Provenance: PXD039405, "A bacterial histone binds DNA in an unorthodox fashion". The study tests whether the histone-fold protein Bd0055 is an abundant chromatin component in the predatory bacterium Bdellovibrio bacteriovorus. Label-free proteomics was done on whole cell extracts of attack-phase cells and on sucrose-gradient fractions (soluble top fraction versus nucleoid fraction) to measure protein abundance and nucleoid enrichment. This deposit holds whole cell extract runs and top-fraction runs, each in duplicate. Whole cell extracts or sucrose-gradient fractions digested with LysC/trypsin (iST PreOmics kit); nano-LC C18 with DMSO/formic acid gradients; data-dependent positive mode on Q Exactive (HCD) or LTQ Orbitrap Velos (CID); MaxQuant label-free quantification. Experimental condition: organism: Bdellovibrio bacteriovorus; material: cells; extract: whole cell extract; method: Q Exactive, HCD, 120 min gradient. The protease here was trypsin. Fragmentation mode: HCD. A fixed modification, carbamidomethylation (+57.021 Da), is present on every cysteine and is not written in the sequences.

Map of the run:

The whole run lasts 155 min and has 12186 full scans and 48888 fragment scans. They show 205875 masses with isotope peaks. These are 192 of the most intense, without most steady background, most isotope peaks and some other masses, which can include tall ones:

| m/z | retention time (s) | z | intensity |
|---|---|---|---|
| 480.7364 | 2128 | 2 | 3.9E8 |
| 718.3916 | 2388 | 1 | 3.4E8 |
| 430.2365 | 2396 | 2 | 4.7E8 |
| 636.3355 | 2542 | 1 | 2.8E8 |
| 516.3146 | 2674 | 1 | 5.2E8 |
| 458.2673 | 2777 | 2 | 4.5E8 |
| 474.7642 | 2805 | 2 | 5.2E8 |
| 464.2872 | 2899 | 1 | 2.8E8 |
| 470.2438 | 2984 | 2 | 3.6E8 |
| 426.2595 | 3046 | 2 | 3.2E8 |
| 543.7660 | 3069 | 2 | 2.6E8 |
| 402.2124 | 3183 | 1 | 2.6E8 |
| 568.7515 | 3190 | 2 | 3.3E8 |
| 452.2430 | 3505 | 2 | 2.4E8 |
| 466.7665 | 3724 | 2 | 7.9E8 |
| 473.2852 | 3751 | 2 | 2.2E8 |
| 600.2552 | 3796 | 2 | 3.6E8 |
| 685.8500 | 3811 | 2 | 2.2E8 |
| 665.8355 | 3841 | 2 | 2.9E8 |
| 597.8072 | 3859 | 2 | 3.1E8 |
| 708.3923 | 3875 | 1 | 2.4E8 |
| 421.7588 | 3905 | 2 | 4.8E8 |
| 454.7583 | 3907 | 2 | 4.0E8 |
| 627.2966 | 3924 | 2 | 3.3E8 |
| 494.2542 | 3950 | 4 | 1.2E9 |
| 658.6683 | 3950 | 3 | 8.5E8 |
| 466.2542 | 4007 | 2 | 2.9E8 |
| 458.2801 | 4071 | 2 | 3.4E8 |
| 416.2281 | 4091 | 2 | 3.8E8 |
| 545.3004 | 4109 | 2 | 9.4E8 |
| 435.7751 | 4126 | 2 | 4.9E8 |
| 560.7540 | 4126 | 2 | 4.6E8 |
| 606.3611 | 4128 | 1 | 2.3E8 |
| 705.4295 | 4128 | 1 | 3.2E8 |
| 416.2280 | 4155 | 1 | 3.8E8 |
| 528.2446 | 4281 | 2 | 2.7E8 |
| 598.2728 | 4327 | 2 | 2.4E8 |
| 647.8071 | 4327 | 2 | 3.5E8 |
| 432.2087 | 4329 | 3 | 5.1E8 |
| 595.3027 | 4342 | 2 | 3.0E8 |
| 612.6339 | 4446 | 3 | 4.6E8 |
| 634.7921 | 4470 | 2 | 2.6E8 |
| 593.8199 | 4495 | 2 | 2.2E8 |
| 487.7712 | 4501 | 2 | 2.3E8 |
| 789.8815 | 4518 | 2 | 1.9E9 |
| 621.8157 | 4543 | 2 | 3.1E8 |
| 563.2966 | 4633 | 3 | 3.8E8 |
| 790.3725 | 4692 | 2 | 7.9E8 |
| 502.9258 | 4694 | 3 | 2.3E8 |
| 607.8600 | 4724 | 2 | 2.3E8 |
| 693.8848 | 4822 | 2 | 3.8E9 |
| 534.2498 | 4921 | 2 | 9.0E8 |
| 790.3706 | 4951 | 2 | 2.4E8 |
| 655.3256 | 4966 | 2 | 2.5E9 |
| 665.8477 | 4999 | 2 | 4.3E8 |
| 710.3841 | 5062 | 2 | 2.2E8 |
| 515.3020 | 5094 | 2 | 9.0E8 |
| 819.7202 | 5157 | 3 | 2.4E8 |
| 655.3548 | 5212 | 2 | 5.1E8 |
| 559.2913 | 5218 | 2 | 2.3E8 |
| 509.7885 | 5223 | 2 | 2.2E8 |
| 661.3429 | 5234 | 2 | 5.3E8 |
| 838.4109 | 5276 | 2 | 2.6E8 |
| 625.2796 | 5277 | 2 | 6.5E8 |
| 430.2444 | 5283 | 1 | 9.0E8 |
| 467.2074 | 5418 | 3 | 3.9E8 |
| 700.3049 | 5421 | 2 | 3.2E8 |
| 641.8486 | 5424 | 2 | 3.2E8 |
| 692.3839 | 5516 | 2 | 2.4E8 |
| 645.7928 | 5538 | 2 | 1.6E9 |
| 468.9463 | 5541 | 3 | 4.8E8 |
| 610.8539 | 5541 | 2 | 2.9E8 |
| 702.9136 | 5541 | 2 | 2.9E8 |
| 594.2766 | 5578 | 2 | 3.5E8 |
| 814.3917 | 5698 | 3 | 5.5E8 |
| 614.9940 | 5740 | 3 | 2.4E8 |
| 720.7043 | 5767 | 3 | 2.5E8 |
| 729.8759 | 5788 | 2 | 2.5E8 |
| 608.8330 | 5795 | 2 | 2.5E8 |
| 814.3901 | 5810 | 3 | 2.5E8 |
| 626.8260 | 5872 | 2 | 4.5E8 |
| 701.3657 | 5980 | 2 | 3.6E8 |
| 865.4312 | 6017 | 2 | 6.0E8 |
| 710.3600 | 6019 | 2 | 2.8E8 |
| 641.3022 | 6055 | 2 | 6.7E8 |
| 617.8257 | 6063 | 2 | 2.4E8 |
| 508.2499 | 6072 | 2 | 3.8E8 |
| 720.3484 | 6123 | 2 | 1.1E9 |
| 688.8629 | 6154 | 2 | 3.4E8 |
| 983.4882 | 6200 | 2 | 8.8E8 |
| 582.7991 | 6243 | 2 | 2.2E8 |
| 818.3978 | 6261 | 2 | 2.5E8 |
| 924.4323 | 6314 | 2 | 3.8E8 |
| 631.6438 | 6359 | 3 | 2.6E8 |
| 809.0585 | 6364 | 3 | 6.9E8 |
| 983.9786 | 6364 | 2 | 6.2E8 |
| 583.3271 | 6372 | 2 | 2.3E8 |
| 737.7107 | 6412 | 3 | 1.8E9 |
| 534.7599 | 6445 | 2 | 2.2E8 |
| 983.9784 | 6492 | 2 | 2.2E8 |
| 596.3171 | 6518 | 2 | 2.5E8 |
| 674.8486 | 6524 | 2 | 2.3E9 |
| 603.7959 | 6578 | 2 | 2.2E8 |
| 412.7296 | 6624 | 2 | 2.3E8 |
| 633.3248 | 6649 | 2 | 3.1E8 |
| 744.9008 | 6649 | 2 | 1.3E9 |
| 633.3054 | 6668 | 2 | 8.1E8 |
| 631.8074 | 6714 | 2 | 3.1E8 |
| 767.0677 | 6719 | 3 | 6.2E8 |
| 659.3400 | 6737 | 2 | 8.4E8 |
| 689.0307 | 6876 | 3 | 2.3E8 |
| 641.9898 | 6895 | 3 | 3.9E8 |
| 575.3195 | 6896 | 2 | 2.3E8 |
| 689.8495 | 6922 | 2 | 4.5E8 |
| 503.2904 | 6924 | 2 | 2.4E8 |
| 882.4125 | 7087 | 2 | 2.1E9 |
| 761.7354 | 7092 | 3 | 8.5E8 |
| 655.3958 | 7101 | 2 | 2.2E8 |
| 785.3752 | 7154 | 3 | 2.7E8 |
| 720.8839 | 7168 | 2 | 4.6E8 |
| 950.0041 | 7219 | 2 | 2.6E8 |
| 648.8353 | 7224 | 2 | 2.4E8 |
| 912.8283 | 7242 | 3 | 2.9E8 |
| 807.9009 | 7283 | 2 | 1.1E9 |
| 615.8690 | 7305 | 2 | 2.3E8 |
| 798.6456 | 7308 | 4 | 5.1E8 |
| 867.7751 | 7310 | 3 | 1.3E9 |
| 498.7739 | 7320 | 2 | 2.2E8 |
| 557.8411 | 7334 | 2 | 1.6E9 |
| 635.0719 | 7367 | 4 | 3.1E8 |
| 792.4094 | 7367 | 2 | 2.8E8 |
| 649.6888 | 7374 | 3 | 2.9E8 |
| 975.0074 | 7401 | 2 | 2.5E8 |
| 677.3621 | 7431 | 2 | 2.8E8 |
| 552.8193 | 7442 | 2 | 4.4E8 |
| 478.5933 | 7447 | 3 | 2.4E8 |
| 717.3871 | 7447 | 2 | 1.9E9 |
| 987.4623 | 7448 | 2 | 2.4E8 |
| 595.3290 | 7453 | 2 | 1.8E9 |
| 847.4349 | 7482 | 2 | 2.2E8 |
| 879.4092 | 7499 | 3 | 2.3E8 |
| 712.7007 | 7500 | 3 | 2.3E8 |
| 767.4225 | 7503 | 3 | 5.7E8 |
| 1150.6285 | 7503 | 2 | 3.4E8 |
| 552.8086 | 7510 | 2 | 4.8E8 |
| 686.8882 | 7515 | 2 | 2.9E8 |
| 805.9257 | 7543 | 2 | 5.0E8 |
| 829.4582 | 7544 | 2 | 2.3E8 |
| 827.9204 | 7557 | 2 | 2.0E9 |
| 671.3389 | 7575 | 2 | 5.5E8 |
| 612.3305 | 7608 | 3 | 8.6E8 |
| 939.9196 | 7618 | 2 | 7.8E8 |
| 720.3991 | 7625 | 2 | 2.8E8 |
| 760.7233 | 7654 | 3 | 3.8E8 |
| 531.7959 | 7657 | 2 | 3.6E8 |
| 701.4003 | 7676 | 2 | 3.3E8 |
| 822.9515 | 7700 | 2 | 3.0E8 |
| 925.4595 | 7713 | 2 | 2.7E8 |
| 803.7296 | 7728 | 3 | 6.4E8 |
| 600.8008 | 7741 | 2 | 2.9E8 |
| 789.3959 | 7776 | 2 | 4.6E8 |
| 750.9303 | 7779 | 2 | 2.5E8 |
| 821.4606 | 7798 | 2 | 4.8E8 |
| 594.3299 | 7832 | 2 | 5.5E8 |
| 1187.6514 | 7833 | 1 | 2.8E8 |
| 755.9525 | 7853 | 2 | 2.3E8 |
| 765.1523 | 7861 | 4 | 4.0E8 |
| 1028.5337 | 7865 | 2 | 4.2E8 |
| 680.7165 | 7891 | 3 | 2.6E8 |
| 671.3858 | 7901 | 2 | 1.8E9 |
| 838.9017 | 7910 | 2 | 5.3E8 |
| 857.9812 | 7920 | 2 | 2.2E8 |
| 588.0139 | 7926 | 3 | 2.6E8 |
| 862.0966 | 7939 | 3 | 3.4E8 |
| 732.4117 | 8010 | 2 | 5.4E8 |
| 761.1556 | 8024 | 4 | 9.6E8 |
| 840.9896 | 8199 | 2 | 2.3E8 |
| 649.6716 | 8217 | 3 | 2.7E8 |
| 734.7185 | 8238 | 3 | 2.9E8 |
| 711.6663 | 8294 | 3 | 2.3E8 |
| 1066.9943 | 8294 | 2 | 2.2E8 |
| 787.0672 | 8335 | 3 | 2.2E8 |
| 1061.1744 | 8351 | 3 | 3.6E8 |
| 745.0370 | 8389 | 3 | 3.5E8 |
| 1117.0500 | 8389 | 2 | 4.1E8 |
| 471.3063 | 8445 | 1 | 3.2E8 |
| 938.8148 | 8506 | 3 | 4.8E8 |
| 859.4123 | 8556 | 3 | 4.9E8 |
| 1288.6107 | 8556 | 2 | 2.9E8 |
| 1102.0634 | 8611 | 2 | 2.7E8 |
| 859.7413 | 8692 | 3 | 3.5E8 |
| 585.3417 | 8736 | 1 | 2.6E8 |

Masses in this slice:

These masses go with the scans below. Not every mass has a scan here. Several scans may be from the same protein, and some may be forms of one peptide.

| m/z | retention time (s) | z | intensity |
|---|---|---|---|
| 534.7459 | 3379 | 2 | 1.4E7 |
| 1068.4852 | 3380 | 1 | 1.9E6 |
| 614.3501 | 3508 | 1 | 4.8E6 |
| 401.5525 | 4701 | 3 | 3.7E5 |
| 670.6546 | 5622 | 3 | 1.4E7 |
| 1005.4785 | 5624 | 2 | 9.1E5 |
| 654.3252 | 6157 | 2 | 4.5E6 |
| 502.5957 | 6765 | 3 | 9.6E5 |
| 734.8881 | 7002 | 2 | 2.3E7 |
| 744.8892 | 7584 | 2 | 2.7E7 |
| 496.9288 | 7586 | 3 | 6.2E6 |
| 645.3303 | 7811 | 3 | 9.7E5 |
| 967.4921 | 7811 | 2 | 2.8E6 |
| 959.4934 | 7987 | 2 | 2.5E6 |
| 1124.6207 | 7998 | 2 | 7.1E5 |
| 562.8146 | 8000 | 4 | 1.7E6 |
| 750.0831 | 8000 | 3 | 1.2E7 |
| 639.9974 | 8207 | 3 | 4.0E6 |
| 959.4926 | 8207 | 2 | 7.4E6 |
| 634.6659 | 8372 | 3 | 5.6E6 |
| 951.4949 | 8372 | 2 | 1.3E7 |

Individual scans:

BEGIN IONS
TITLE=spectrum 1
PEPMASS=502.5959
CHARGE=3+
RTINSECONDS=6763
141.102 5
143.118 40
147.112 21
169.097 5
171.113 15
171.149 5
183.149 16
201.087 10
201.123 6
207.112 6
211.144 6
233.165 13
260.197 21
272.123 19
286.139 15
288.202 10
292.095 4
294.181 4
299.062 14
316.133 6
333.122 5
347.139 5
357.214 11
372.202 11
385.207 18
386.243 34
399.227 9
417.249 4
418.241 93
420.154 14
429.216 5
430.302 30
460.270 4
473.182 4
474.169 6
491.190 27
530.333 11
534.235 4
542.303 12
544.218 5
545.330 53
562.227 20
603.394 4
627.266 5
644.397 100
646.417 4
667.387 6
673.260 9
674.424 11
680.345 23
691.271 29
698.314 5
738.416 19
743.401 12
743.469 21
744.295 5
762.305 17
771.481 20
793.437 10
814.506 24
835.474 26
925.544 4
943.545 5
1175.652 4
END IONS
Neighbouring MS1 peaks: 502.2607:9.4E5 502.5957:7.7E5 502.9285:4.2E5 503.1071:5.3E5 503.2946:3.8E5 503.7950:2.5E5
Annotated peaks:
y1 +K	147.112
y2 +I	260.197
y4 +GL	430.302
y5 +D	545.330
y6 +V	644.397
y7 +V	743.469
y8 +A	814.506
y9 +E	943.545
b3 +SGM[Oxidation]	292.095
b4 +Q	420.154
b5 +A	491.190
b6 +A	562.227
b7 +E	691.271
b8 +A	762.305
y9-18	925.544
b5-18	473.182
b5-17	474.169
b6-18	544.218
b7-18	673.260
b8-64	698.314
b8-18	744.295
a6	534.235
AV-28 internal	143.118
AV internal	171.113
AE internal	201.087
AAE internal	272.123
DGL internal	286.139
GM[Oxidation]Q internal	333.122
M[Oxidation]QA internal	347.139
AVVD internal	385.207
EAVV internal	399.227
Interpretation: SGM[Oxidation]QAAEAVVDGLIK isolated at M+1 (99%)
Source protein: Electron transfer flavoprotein-ubiquinone oxidoreductase (etf-QO, Q6MPB3)

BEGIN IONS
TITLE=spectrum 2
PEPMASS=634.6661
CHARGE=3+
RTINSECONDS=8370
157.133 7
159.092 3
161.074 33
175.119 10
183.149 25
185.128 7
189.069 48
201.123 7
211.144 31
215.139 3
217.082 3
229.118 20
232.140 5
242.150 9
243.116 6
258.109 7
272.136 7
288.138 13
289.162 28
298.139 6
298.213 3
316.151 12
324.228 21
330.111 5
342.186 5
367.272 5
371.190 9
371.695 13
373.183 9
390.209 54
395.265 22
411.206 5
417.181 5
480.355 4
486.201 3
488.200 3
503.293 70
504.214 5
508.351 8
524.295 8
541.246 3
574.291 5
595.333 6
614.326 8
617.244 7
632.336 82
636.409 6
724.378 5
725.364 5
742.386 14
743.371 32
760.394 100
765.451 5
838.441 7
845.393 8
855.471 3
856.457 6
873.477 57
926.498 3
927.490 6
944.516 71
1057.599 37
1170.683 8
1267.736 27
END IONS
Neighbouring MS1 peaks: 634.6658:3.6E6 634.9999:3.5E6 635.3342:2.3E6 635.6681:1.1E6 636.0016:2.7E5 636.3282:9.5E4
Annotated peaks:
y1 +R	175.119
y2 +G	232.140
y3 +G	289.162
y4 +T	390.209
y5 +L	503.293
y6 +E	632.336
y7 +Q	760.394
y8 +L	873.477
y9 +A	944.516
y10 +L	1057.599
y11 +L	1170.683
y12 +P	1267.736
b2 +GM	189.069
b3 +V	288.138
b4 +E	417.181
b5 +S	504.214
b8 +MPL	845.393
y3-17	272.136
y4-17	373.183
y6-18	614.326
y7-18	742.386
y7-17	743.371
y7-18^2+	371.695
y8-18	855.471
y8-17	856.457
y9-18	926.498
y9-17	927.490
b5-18	486.201
b6-18	617.244
a2	161.074
LA-28 internal	157.133
PL-28 internal	183.149
LA internal	185.128
VE-28 internal	201.123
PL internal	211.144
LT internal	215.139
ES internal	217.082
VE internal	229.118
LQ internal	242.150
QE internal	258.109
VES-18 internal	298.139
LLA internal	298.213
VES internal	316.151
PLL internal	324.228
MPL internal	342.186
LQE internal	371.190
PLLA internal	395.265
PLLAL internal	508.351
PLLALQ internal	636.409
Interpretation: GMVESMPLLALQELTGGR (99%)
Source protein: Electron transfer flavoprotein-ubiquinone oxidoreductase (etf-QO, Q6MPB3)

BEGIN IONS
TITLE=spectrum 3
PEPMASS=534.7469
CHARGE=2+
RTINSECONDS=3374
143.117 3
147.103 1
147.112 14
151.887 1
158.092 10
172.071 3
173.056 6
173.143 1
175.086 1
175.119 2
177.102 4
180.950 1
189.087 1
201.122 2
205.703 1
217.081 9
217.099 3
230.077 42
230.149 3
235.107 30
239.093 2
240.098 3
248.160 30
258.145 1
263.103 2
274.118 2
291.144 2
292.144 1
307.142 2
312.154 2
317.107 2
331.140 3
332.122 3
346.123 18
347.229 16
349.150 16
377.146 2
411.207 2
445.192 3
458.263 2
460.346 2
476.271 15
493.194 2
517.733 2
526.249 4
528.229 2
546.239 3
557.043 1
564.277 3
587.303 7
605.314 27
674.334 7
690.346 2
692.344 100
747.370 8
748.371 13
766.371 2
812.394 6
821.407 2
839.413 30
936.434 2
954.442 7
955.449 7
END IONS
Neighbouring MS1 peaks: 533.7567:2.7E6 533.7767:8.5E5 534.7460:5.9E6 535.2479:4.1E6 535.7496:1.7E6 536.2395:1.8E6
Annotated peaks:
y1 +K	147.112
y2 +T	248.160
y3 +V	347.229
y4 +E	476.271
y5 +E	605.314
y6 +S	692.344
y7 +F	839.413
y8 +D	954.442
b3 +GGD	230.077
b4 +F	377.146
y2-18	230.149
y4-18	458.263
y5-18	587.303
y6-18	674.334
y7-18	821.407
y7-18^2+	411.207
y8-18	936.434
a4	349.150
GD internal	173.056
SE-28 internal	189.087
VT internal	201.122
SE internal	217.081
FS-18 internal	217.099
FS internal	235.107
DF internal	263.103
SEE internal	346.123
SEEV internal	445.192
FSEE internal	493.194
y8 13C	955.449
Interpretation: GGDFSEEVTK (99%)
Source protein: Electron transfer flavoprotein-ubiquinone oxidoreductase (etf-QO, Q6MPB3)

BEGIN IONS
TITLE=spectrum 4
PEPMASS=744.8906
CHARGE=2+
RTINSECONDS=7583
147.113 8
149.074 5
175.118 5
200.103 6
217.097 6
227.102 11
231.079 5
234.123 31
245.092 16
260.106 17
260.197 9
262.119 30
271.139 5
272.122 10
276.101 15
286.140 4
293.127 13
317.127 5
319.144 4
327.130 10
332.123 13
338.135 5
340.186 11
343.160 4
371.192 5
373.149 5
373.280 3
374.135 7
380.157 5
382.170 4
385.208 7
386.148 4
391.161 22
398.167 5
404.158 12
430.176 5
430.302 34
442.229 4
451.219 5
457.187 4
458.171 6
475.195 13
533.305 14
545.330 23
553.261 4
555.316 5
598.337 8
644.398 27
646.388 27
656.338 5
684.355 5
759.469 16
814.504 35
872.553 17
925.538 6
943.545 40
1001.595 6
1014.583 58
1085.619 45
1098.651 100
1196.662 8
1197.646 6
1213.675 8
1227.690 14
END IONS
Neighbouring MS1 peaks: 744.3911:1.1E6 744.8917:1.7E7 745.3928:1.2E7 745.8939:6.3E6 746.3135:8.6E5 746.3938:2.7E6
Annotated peaks:
y1 +K	147.113
y2 +I	260.197
y3 +L	373.280
y4 +G	430.302
y5 +D	545.330
y6 +V	644.398
y8 +AV	814.504
y9 +E	943.545
y10 +A	1014.583
y11 +A	1085.619
y12 +Q	1213.675
b3 +SGM	276.101
b4 +Q	404.158
b5 +A	475.195
y9-18	925.538
y12-18^2+	598.337
b4-18	386.148
b5-18	457.187
b5-17	458.171
QA internal	200.103
MQ internal	260.106
QAA internal	271.139
AAE internal	272.122
DGL internal	286.140
GMQ internal	317.127
AAEA internal	343.160
AEAV internal	371.192
AVVD internal	385.208
Interpretation: SGMQAAEAVVDGLIK (99%)
Source protein: Electron transfer flavoprotein-ubiquinone oxidoreductase (etf-QO, Q6MPB3)

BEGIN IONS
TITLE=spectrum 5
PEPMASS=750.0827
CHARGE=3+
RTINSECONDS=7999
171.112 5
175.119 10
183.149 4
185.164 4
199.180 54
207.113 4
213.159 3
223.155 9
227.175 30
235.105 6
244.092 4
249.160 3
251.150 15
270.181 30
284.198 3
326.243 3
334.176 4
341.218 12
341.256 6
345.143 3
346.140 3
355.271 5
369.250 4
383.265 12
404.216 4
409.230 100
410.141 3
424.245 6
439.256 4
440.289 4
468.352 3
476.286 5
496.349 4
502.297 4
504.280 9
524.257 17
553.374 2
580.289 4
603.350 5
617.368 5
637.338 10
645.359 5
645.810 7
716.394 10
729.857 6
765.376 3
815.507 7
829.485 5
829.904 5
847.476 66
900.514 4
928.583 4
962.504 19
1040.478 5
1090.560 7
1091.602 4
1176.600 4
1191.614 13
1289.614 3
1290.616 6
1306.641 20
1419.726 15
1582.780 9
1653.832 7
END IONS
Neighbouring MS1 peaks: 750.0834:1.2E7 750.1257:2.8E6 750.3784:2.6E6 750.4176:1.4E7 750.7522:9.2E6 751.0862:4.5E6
Annotated peaks:
y1 +R	175.119
y3 +PH	409.230
y4 +D	524.257
y5 +L	637.338
y7 +PL	847.476
y7^2+	424.245
y8 +D	962.504
y9 +Q	1090.560
y10 +T	1191.614
y11 +D	1306.641
y12 +L	1419.726
y13 +Y	1582.780
y14 +A	1653.832
b2 +II	227.175
b3 +V	326.243
b4 +G	383.265
b5 +L	496.349
y11-17	1289.614
a2	199.180
a4	355.271
a5	468.352
GL internal	171.112
IV-28 internal	185.164
AY-28 internal	207.113
IV internal	213.159
AY internal	235.105
QD internal	244.092
IVG internal	270.181
LVA internal	284.198
VAY internal	334.176
GLVA internal	341.218
DTQ internal	345.143
VGLV internal	369.250
DPLL internal	439.256
Interpretation: IIVGLVAYLDTQDPLLDPHR (99%)
Source protein: Electron transfer flavoprotein-ubiquinone oxidoreductase (etf-QO, Q6MPB3)

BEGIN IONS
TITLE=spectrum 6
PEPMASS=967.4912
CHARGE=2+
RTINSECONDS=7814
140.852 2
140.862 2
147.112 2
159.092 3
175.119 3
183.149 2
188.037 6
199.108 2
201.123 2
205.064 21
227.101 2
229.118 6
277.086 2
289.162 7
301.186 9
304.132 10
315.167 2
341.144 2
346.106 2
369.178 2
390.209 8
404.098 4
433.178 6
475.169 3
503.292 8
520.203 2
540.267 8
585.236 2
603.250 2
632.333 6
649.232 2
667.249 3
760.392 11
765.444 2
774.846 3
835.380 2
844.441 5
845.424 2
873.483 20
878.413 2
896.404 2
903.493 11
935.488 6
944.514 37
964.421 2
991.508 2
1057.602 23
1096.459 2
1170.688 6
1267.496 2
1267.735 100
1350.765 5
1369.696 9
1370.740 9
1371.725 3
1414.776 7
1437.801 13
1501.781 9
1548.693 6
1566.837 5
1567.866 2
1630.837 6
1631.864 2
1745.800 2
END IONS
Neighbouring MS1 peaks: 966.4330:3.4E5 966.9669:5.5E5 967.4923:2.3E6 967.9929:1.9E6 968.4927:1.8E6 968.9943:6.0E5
Compared with scan 2, the neutral mass is about 31.99 Da heavier. Recurring here: that scan's y5, y6, y7, y8, y9, y10, y11 and y12.
Annotated peaks:
y1 +R	175.119
y3 +GG	289.162
y4 +T	390.209
y5 +L	503.292
y6 +E	632.333
y7 +Q	760.392
y8 +L	873.483
y9 +A	944.514
y10 +L	1057.602
y11 +L	1170.688
y12 +P	1267.735
y13 +M[Oxidation]	1414.776
y14 +S	1501.781
y15 +E	1630.837
b2 +GM[Oxidation]	205.064
b3 +V	304.132
b4 +E	433.178
b5 +S	520.203
b6 +M[Oxidation]	667.249
y13-64	1350.765
y14-64	1437.801
y15-64	1566.837
b4-64	369.178
b6-18	649.232
parent-64^2+	935.488
VE-28 internal	201.123
VE internal	229.118
Interpretation: GM[Oxidation]VESM[Oxidation]PLLALQELTGGR (99%)
Source protein: Electron transfer flavoprotein-ubiquinone oxidoreductase (etf-QO, Q6MPB3)

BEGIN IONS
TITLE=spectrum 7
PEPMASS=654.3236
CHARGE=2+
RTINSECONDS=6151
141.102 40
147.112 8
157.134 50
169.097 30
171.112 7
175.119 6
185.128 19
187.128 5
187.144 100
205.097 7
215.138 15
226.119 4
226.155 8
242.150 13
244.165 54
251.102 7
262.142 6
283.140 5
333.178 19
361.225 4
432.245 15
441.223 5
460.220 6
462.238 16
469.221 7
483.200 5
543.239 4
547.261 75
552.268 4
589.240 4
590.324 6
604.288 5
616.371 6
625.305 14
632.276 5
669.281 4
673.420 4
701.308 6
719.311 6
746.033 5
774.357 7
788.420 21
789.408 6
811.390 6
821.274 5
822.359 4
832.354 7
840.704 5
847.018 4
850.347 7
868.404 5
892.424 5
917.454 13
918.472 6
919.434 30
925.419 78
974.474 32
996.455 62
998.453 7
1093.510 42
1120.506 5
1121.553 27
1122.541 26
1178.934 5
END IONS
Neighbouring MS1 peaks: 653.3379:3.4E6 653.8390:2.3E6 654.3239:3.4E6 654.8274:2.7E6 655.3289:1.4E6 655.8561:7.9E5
Annotated peaks:
y1 +K	147.112
y2 +P	244.165
y4 +SM	462.238
y5 +Y	625.305
y6 +W	811.390
y7 +G	868.404
y8 +G	925.419
y9 +A	996.455
y10 +P	1093.510
y10^2+	547.261
b2 +TL	215.138
y2-18	226.155
a2	187.144
PA-28 internal	141.102
PA internal	169.097
PAG internal	226.119
YS internal	251.102
PAGG internal	283.140
PAGGW internal	469.221
Interpretation: TLPAGGWYSMPK (99%)
Source protein: Electron transfer flavoprotein-ubiquinone oxidoreductase (etf-QO, Q6MPB3)
Probable co-eluting peptide: AIFGEGDALVADK, charge 2, m/z 653.34; its peaks: b2 185.128, y2 262.142, y3 333.178, y4 432.245, y9 917.454, y10 974.474, y11 1121.553

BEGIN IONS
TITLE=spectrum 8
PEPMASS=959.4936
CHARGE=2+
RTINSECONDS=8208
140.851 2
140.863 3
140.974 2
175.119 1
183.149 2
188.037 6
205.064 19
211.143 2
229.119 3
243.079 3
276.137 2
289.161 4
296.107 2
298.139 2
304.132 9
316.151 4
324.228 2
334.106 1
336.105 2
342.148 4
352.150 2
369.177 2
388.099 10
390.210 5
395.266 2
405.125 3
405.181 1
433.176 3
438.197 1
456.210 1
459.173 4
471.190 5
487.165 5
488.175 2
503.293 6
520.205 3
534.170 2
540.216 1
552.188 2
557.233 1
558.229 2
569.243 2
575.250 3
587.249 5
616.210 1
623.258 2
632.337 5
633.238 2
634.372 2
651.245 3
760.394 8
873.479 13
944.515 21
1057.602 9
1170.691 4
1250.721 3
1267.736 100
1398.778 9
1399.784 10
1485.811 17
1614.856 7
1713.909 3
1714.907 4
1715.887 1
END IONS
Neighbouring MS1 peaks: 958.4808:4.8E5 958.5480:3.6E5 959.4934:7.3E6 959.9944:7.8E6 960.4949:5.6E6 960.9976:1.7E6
Against scan 6, this peptide measures about 16.00 Da lighter. The peaks in common include that scan's y5, y6, y7, y8, y9, y10, y11 and y12. Shifted by that mass: that scan's b6 to 651.245, y13 to 1398.778, y14 to 1485.811, y15 to 1614.856.
Annotated peaks:
y1 +R	175.119
y3 +GG	289.161
y4 +T	390.210
y5 +L	503.293
y6 +E	632.337
y7 +Q	760.394
y8 +L	873.479
y9 +A	944.515
y10 +L	1057.602
y11 +L	1170.691
y12 +P	1267.736
y12^2+	634.372
y13 +M	1398.778
y14 +S	1485.811
y15 +E	1614.856
y16 +V	1713.909
b2 +GM[Oxidation]	205.064
b3 +V	304.132
b4 +E	433.176
b5 +S	520.205
b6 +M	651.245
y12-17	1250.721
b4-64	369.177
b5-64	456.210
b6-64	587.249
b6-18	633.238
a3	276.137
a4	405.181
PL-28 internal	183.149
PL internal	211.143
VE internal	229.119
VES-18 internal	298.139
VES internal	316.151
PLL internal	324.228
PLLA internal	395.266
y13 13C	1399.784
y16 13C	1714.907
Interpretation: GM[Oxidation]VESMPLLALQELTGGR (99%)
Source protein: Electron transfer flavoprotein-ubiquinone oxidoreductase (etf-QO, Q6MPB3)

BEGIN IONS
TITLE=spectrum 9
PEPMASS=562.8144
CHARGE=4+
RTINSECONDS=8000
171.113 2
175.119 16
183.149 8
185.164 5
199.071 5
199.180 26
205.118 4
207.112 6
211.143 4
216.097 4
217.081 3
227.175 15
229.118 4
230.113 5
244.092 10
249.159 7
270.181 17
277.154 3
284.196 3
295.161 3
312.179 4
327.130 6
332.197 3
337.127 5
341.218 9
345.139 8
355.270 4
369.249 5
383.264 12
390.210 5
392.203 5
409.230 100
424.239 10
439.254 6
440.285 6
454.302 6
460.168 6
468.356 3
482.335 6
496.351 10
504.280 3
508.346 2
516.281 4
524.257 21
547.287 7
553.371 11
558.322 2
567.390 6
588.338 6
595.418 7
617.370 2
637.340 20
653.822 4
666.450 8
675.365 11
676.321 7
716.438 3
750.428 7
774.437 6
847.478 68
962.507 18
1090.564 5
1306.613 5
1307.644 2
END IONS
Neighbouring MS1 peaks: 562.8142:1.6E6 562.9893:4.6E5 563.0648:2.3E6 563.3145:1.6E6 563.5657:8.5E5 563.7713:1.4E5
The same neutral mass as scan 5, at another charge and at about the same time. The peaks in common include scan 5's y1, y3, y4, y5, y7, y7^2+, y8 and y9.
Annotated peaks:
y1 +R	175.119
y2 +H	312.179
y3 +P	409.230
y3^2+	205.118
y4 +D	524.257
y5 +L	637.340
y6 +L	750.428
y7 +P	847.478
y7^2+	424.239
y8 +D	962.507
y9 +Q	1090.564
y11^2+ +DT	653.822
b2 +II	227.175
b4 +VG	383.264
b5 +L	496.351
b6 +V	595.418
b7 +A	666.450
y3-17	392.203
a2	199.180
a4	355.270
a5	468.356
GL internal	171.113
PL-28 internal	183.149
DT-18 internal	199.071
PL internal	211.143
QD-28 internal	216.097
DT internal	217.081
LD internal	229.118
TQ internal	230.113
QD internal	244.092
YL-28 internal	249.159
IVG internal	270.181
YL internal	277.154
LVA internal	284.196
DTQ-18 internal	327.130
GLVA internal	341.218
DTQ internal	345.139
VGLV internal	369.249
DPLL internal	439.254
DTQD internal	460.168
Interpretation: IIVGLVAYLDTQDPLLDPHR (99%)
Source protein: Electron transfer flavoprotein-ubiquinone oxidoreductase (etf-QO, Q6MPB3)

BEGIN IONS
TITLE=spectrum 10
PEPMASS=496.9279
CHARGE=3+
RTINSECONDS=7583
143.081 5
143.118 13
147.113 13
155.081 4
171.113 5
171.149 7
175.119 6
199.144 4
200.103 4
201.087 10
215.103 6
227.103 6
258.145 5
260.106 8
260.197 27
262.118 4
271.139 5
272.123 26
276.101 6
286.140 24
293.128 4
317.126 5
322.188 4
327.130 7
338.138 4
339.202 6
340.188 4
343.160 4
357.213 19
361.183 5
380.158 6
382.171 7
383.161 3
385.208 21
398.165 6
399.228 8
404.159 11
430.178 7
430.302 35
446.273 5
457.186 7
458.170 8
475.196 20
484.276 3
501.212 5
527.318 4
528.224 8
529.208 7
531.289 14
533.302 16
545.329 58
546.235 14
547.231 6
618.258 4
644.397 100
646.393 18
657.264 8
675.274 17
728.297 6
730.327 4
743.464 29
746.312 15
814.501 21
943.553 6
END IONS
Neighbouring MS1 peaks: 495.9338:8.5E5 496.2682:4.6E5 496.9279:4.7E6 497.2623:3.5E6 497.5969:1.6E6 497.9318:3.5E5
Same neutral mass as scan 4, at another charge and at about the same time. Recurring here: that scan's b4, b5, y1, y2, y4, y5, y6 and y8.
Annotated peaks:
y1 +K	147.113
y2 +I	260.197
y4 +GL	430.302
y5 +D	545.329
y6 +V	644.397
y7 +V	743.464
y8 +A	814.501
b3 +SGM	276.101
b4 +Q	404.159
b5 +A	475.196
b6 +A	546.235
b7 +E	675.274
b8 +A	746.312
y5-18	527.318
b5-18	457.186
b5-17	458.170
b6-18	528.224
b6-17	529.208
b7-18	657.264
b8-18	728.297
AA internal	143.081
AV-28 internal	143.118
AV internal	171.113
VV-28 internal	171.149
VV internal	199.144
QA internal	200.103
AE internal	201.087
VD internal	215.103
MQ internal	260.106
QAA internal	271.139
AAE internal	272.123
DGL internal	286.140
GMQ internal	317.126
AAEA internal	343.160
AVVD internal	385.208
Interpretation: SGMQAAEAVVDGLIK (99%)
Source protein: Electron transfer flavoprotein-ubiquinone oxidoreductase (etf-QO, Q6MPB3)

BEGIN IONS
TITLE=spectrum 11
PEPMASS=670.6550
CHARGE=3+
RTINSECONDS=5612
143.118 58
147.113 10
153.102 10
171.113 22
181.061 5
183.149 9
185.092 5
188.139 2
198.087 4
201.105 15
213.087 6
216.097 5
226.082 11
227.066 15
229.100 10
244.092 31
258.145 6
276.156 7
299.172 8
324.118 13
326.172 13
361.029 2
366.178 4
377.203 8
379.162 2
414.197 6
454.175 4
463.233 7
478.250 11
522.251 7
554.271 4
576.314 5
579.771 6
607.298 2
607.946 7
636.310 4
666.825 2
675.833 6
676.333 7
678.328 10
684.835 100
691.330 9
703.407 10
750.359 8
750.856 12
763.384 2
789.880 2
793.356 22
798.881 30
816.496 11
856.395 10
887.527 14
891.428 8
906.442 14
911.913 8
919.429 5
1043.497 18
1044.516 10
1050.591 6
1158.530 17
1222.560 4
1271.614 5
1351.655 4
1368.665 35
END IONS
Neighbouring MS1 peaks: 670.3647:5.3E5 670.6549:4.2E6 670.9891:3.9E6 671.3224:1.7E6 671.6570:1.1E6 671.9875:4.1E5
Annotated peaks:
y1 +K	147.113
y2 +E	276.156
y3 +T	377.203
y4 +T	478.250
y5 +E	607.298
y6 +A	678.328
y7 +D	793.356
y8 +I	906.442
y9 +H	1043.497
y9^2+	522.251
y10 +D	1158.530
y10^2+	579.771
y11 +I	1271.614
y11^2+	636.310
y12 +P	1368.665
y12^2+	684.835
y13^2+ +M	750.359
y14^2+ +P	798.881
y15^2+ +D	856.395
b2 +GL	171.113
b3 +Q	299.172
b4 +D	414.197
b12^2+	666.825
y2-18	258.145
y12-18^2+	675.833
y14-18^2+	789.880
y16-17^2+	911.913
b2-18	153.102
a2	143.118
DP-28 internal	185.092
PM-28 internal	201.105
DP internal	213.087
QD-28 internal	216.097
PM internal	229.100
QD internal	244.092
PID internal	326.172
IDH internal	366.178
PIDH internal	463.233
PIDHI internal	576.314
y12-18^2+ 13C	676.333
y13^2+ 13C	750.856
Interpretation: GLQDPMPIDHIDAETTEK (99%)
Source protein: Electron transfer flavoprotein-ubiquinone oxidoreductase (etf-QO, Q6MPB3)
Probable co-eluting peptide: TSTYALTNVTLR, charge 2, m/z 670.36; its peaks: y6 703.407, y7 816.496, y8 887.527, y9 1050.591

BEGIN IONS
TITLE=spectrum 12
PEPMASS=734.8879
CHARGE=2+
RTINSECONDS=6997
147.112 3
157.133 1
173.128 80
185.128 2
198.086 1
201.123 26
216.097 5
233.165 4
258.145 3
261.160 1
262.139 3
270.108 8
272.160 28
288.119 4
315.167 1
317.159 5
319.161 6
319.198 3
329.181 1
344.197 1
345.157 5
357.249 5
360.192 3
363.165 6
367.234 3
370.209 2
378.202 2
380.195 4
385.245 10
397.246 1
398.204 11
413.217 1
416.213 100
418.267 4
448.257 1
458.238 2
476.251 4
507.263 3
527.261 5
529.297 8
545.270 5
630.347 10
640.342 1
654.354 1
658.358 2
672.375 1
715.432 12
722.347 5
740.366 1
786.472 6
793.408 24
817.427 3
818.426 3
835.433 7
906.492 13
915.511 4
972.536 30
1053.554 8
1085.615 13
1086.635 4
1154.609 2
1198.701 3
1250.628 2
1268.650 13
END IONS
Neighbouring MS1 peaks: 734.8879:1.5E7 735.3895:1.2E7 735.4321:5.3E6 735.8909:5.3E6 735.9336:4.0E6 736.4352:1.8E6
Annotated peaks:
y1 +K	147.112
y2 +D	262.139
y3 +G	319.161
y5 +LP	529.297
y6 +T	630.347
y7 +Y	793.408
y8 +I	906.492
y10 +TF	1154.609
y12 +GG	1268.650
b2 +SI	201.123
b3 +G	258.145
b4 +G	315.167
b5 +T	416.213
b10	1053.554
b5-18	398.204
b6-18	545.270
b7-18	658.358
a2	173.128
GGT-18 internal	198.086
GGT internal	216.097
FI-28 internal	233.165
FI internal	261.160
PGD internal	270.108
IGGT internal	329.181
IYT-18 internal	360.192
GGTF internal	363.165
IYT internal	378.202
Interpretation: SIGGTFIYTLPGDK (50%) / SIGGTFIYTIPGDK (50%)
Source protein: Electron transfer flavoprotein-ubiquinone oxidoreductase (etf-QO, Q6MPB3)
Probable co-eluting peptide: SIALIGEAPSIVATK, charge 2, m/z 735.43; its peaks: b3 272.160, y3 319.198, b4 385.245, y4 418.267, y7 715.432, y8 786.472, y9 915.511, y10 972.536, y11 1085.615, y12 1198.701

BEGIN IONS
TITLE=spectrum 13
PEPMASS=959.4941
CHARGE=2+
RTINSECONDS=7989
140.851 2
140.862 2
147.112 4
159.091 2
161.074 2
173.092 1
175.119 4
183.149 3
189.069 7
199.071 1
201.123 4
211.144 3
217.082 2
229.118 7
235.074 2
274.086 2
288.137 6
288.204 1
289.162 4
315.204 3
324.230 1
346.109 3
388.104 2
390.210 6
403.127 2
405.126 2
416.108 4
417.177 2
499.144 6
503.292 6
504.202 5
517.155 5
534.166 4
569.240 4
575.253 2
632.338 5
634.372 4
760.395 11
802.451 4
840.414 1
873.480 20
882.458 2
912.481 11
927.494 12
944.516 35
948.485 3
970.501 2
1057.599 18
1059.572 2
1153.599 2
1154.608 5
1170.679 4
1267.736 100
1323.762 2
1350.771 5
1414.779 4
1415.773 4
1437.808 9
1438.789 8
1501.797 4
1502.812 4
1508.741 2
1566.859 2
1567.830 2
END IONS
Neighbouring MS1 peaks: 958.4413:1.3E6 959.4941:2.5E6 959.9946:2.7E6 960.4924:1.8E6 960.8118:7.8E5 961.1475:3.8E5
Same precursor as scan 8, but 4 min earlier. A modification may sit on another residue here, which would move the fragments between the two sites. The peaks in common include scan 8's y6, y7, y8, y9, y10, y11, y12 and y12^2+.
Annotated peaks:
y1 +R	175.119
y3 +GG	289.162
y4 +T	390.210
y5 +L	503.292
y6 +E	632.338
y7 +Q	760.395
y8 +L	873.480
y9 +A	944.516
y10 +L	1057.599
y11 +L	1170.679
y12 +P	1267.736
y12^2+	634.372
y13 +M[Oxidation]	1414.779
y14 +S	1501.797
b2 +GM	189.069
b3 +V	288.137
b4 +E	417.177
y9-17	927.494
y13-64	1350.771
y14-64	1437.808
a2	161.074
PL-28 internal	183.149
ES-18 internal	199.071
VE-28 internal	201.123
PL internal	211.144
ES internal	217.082
VE internal	229.118
SM[Oxidation] internal	235.074
PLL internal	324.230
y13 13C	1415.773
y14 13C	1502.812
Interpretation: GMVESM[Oxidation]PLLALQELTGGR (99%)
Source protein: Electron transfer flavoprotein-ubiquinone oxidoreductase (etf-QO, Q6MPB3)

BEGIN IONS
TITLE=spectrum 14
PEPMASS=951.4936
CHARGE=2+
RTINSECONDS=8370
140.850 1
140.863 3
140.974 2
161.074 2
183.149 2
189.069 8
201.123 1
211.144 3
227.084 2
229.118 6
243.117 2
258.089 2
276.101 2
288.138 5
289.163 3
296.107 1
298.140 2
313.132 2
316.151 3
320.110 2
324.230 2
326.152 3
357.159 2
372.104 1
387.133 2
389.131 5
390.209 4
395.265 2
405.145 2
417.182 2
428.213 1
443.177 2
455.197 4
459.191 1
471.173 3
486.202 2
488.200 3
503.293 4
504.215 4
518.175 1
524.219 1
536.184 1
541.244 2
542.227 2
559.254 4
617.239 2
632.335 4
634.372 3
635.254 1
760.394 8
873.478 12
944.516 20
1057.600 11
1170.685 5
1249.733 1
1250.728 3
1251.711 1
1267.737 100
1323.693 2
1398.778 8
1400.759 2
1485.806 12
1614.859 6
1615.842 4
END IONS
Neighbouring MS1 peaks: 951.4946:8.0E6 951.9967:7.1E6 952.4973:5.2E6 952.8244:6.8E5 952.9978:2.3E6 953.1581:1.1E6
Same neutral mass as scan 2, in a different charge state and at about the same time. The peaks in common include that scan's y5, y6, y7, y8, y9, y10, y11 and y12.
Annotated peaks:
y3 +GGR	289.163
y4 +T	390.209
y5 +L	503.293
y6 +E	632.335
y7 +Q	760.394
y8 +L	873.478
y9 +A	944.516
y10 +L	1057.600
y11 +L	1170.685
y12 +P	1267.737
y12^2+	634.372
y13 +M	1398.778
y14 +S	1485.806
y15 +E	1614.859
b2 +GM	189.069
b3 +V	288.138
b4 +E	417.182
b5 +S	504.215
b6 +M	635.254
y12-18	1249.733
b5-18	486.202
b6-18	617.239
a2	161.074
PL-28 internal	183.149
VE-28 internal	201.123
PL internal	211.144
VE internal	229.118
VES-18 internal	298.140
VES internal	316.151
PLL internal	324.230
PLLA internal	395.265
Interpretation: GMVESMPLLALQELTGGR (99%)
Source protein: Electron transfer flavoprotein-ubiquinone oxidoreductase (etf-QO, Q6MPB3)

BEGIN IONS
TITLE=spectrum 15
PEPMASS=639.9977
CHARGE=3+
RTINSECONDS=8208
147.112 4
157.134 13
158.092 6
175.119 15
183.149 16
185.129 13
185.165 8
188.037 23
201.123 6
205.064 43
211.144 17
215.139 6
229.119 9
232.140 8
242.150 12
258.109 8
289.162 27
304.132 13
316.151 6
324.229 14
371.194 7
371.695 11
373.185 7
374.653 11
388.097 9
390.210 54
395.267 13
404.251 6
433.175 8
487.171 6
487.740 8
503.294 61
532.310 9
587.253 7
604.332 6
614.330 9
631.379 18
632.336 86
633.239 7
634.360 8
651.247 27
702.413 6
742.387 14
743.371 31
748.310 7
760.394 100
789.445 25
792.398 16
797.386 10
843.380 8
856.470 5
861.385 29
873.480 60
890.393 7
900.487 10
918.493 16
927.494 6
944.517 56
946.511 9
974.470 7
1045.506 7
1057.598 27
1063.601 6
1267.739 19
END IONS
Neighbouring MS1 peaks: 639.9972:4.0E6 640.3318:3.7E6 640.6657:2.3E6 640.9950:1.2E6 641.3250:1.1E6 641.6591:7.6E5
Same neutral mass as scan 8, at another charge and at about the same time. Shared peaks include that scan's y4, y5, y6, y7, y8, y9, y10 and y12.
Annotated peaks:
y1 +R	175.119
y2 +G	232.140
y3 +G	289.162
y4 +T	390.210
y5 +L	503.294
y6 +E	632.336
y7 +Q	760.394
y8 +L	873.480
y9 +A	944.517
y10 +L	1057.598
y12 +PL	1267.739
b2 +GM[Oxidation]	205.064
b3 +V	304.132
b4 +E	433.175
b6 +SM	651.247
b8 +PL	861.385
b9 +L	974.470
b10 +A	1045.506
y1-17	158.092
y4-17	373.185
y6-18	614.330
y7-18	742.387
y7-17	743.371
y7-18^2+	371.695
y9-17	927.494
b6-64	587.253
b6-18	633.239
b8-64	797.386
b8-18	843.380
LA-28 internal	157.134
PL-28 internal	183.149
LA internal	185.129
VE-28 internal	201.123
PL internal	211.144
LT internal	215.139
VE internal	229.119
LQ internal	242.150
QE internal	258.109
VES internal	316.151
PLL internal	324.229
LQE internal	371.194
PLLA internal	395.267
Interpretation: GM[Oxidation]VESMPLLALQELTGGR (99%)
Source protein: Electron transfer flavoprotein-ubiquinone oxidoreductase (etf-QO, Q6MPB3)

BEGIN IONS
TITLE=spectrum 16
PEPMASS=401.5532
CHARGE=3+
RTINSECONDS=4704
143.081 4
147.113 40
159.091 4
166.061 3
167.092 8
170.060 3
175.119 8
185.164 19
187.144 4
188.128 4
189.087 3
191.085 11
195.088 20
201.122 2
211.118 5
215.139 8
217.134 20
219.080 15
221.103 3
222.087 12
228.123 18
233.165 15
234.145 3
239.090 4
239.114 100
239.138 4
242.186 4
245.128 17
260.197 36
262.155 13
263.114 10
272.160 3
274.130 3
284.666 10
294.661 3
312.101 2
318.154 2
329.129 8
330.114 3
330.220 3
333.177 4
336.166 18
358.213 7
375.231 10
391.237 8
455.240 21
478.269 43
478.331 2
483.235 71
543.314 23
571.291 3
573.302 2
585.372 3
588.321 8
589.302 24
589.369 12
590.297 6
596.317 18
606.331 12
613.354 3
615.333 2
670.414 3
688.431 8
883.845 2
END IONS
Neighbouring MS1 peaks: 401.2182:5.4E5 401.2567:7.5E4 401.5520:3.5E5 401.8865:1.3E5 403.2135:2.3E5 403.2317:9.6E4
Annotated peaks:
y1 +K	147.113
y2 +L	260.197
y3 +M	391.237
y4 +S	478.269
y5 +Q	606.331
b2 +TH	239.114
b3 +P	336.166
b4 +F	483.235
b5 +L	596.317
y2-18	242.186
y5-18	588.321
y5-17	589.302
y5-18^2+	294.661
b2-18	221.103
b3-18	318.154
a2	211.118
a4	455.240
SM-28 internal	191.085
PF-28 internal	217.134
SM internal	219.080
PF internal	245.128
PFL internal	358.213
PFLQS internal	573.302
Interpretation: THPFLQSMLK isolated at M+1 (99%)
Source protein: Electron transfer flavoprotein-ubiquinone oxidoreductase (etf-QO, Q6MPB3)

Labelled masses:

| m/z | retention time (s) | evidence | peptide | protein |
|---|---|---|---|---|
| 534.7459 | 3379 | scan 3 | GGDFSEEVTK | etf-QO |
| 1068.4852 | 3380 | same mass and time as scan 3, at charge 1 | GGDFSEEVTK | etf-QO |
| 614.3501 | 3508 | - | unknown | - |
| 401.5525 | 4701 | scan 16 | THPFLQSMLK isolated at M+1 | etf-QO |
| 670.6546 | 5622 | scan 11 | GLQDPMPIDHIDAETTEK | etf-QO |
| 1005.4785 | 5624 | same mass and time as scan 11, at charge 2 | GLQDPMPIDHIDAETTEK | etf-QO |
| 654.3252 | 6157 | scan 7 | TLPAGGWYSMPK | etf-QO |
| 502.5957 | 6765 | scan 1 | SGM[Oxidation]QAAEAVVDGLIK isolated at M+1 | etf-QO |
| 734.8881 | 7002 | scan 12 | SIGGTFIYTLPGDK (I or L uncertain) | etf-QO |
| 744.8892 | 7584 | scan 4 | SGMQAAEAVVDGLIK | etf-QO |
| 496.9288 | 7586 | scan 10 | SGMQAAEAVVDGLIK | etf-QO |
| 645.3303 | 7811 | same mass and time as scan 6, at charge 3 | GM[Oxidation]VESM[Oxidation]PLLALQELTGGR | etf-QO |
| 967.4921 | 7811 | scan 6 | GM[Oxidation]VESM[Oxidation]PLLALQELTGGR | etf-QO |
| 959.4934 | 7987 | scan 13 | GMVESM[Oxidation]PLLALQELTGGR | etf-QO |
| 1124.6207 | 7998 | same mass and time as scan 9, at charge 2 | IIVGLVAYLDTQDPLLDPHR | etf-QO |
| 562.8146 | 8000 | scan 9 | IIVGLVAYLDTQDPLLDPHR | etf-QO |
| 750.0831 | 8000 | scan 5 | IIVGLVAYLDTQDPLLDPHR | etf-QO |
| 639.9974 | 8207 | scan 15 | GM[Oxidation]VESMPLLALQELTGGR | etf-QO |
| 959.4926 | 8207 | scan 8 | GM[Oxidation]VESMPLLALQELTGGR | etf-QO |
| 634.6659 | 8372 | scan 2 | GMVESMPLLALQELTGGR | etf-QO |
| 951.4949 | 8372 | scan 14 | GMVESMPLLALQELTGGR | etf-QO |

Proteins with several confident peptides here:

- Scans 1, 2, 3, 4, 5, 6, 7, 8, 9, 10, 11, 12, 13, 14, 15 and 16: 8 peptides of Electron transfer flavoprotein-ubiquinone oxidoreductase (etf-QO, Q6MPB3). These scans cover residues 262-295, 302-311, 322-333, 363-387 and 415-450 of its 578 residues.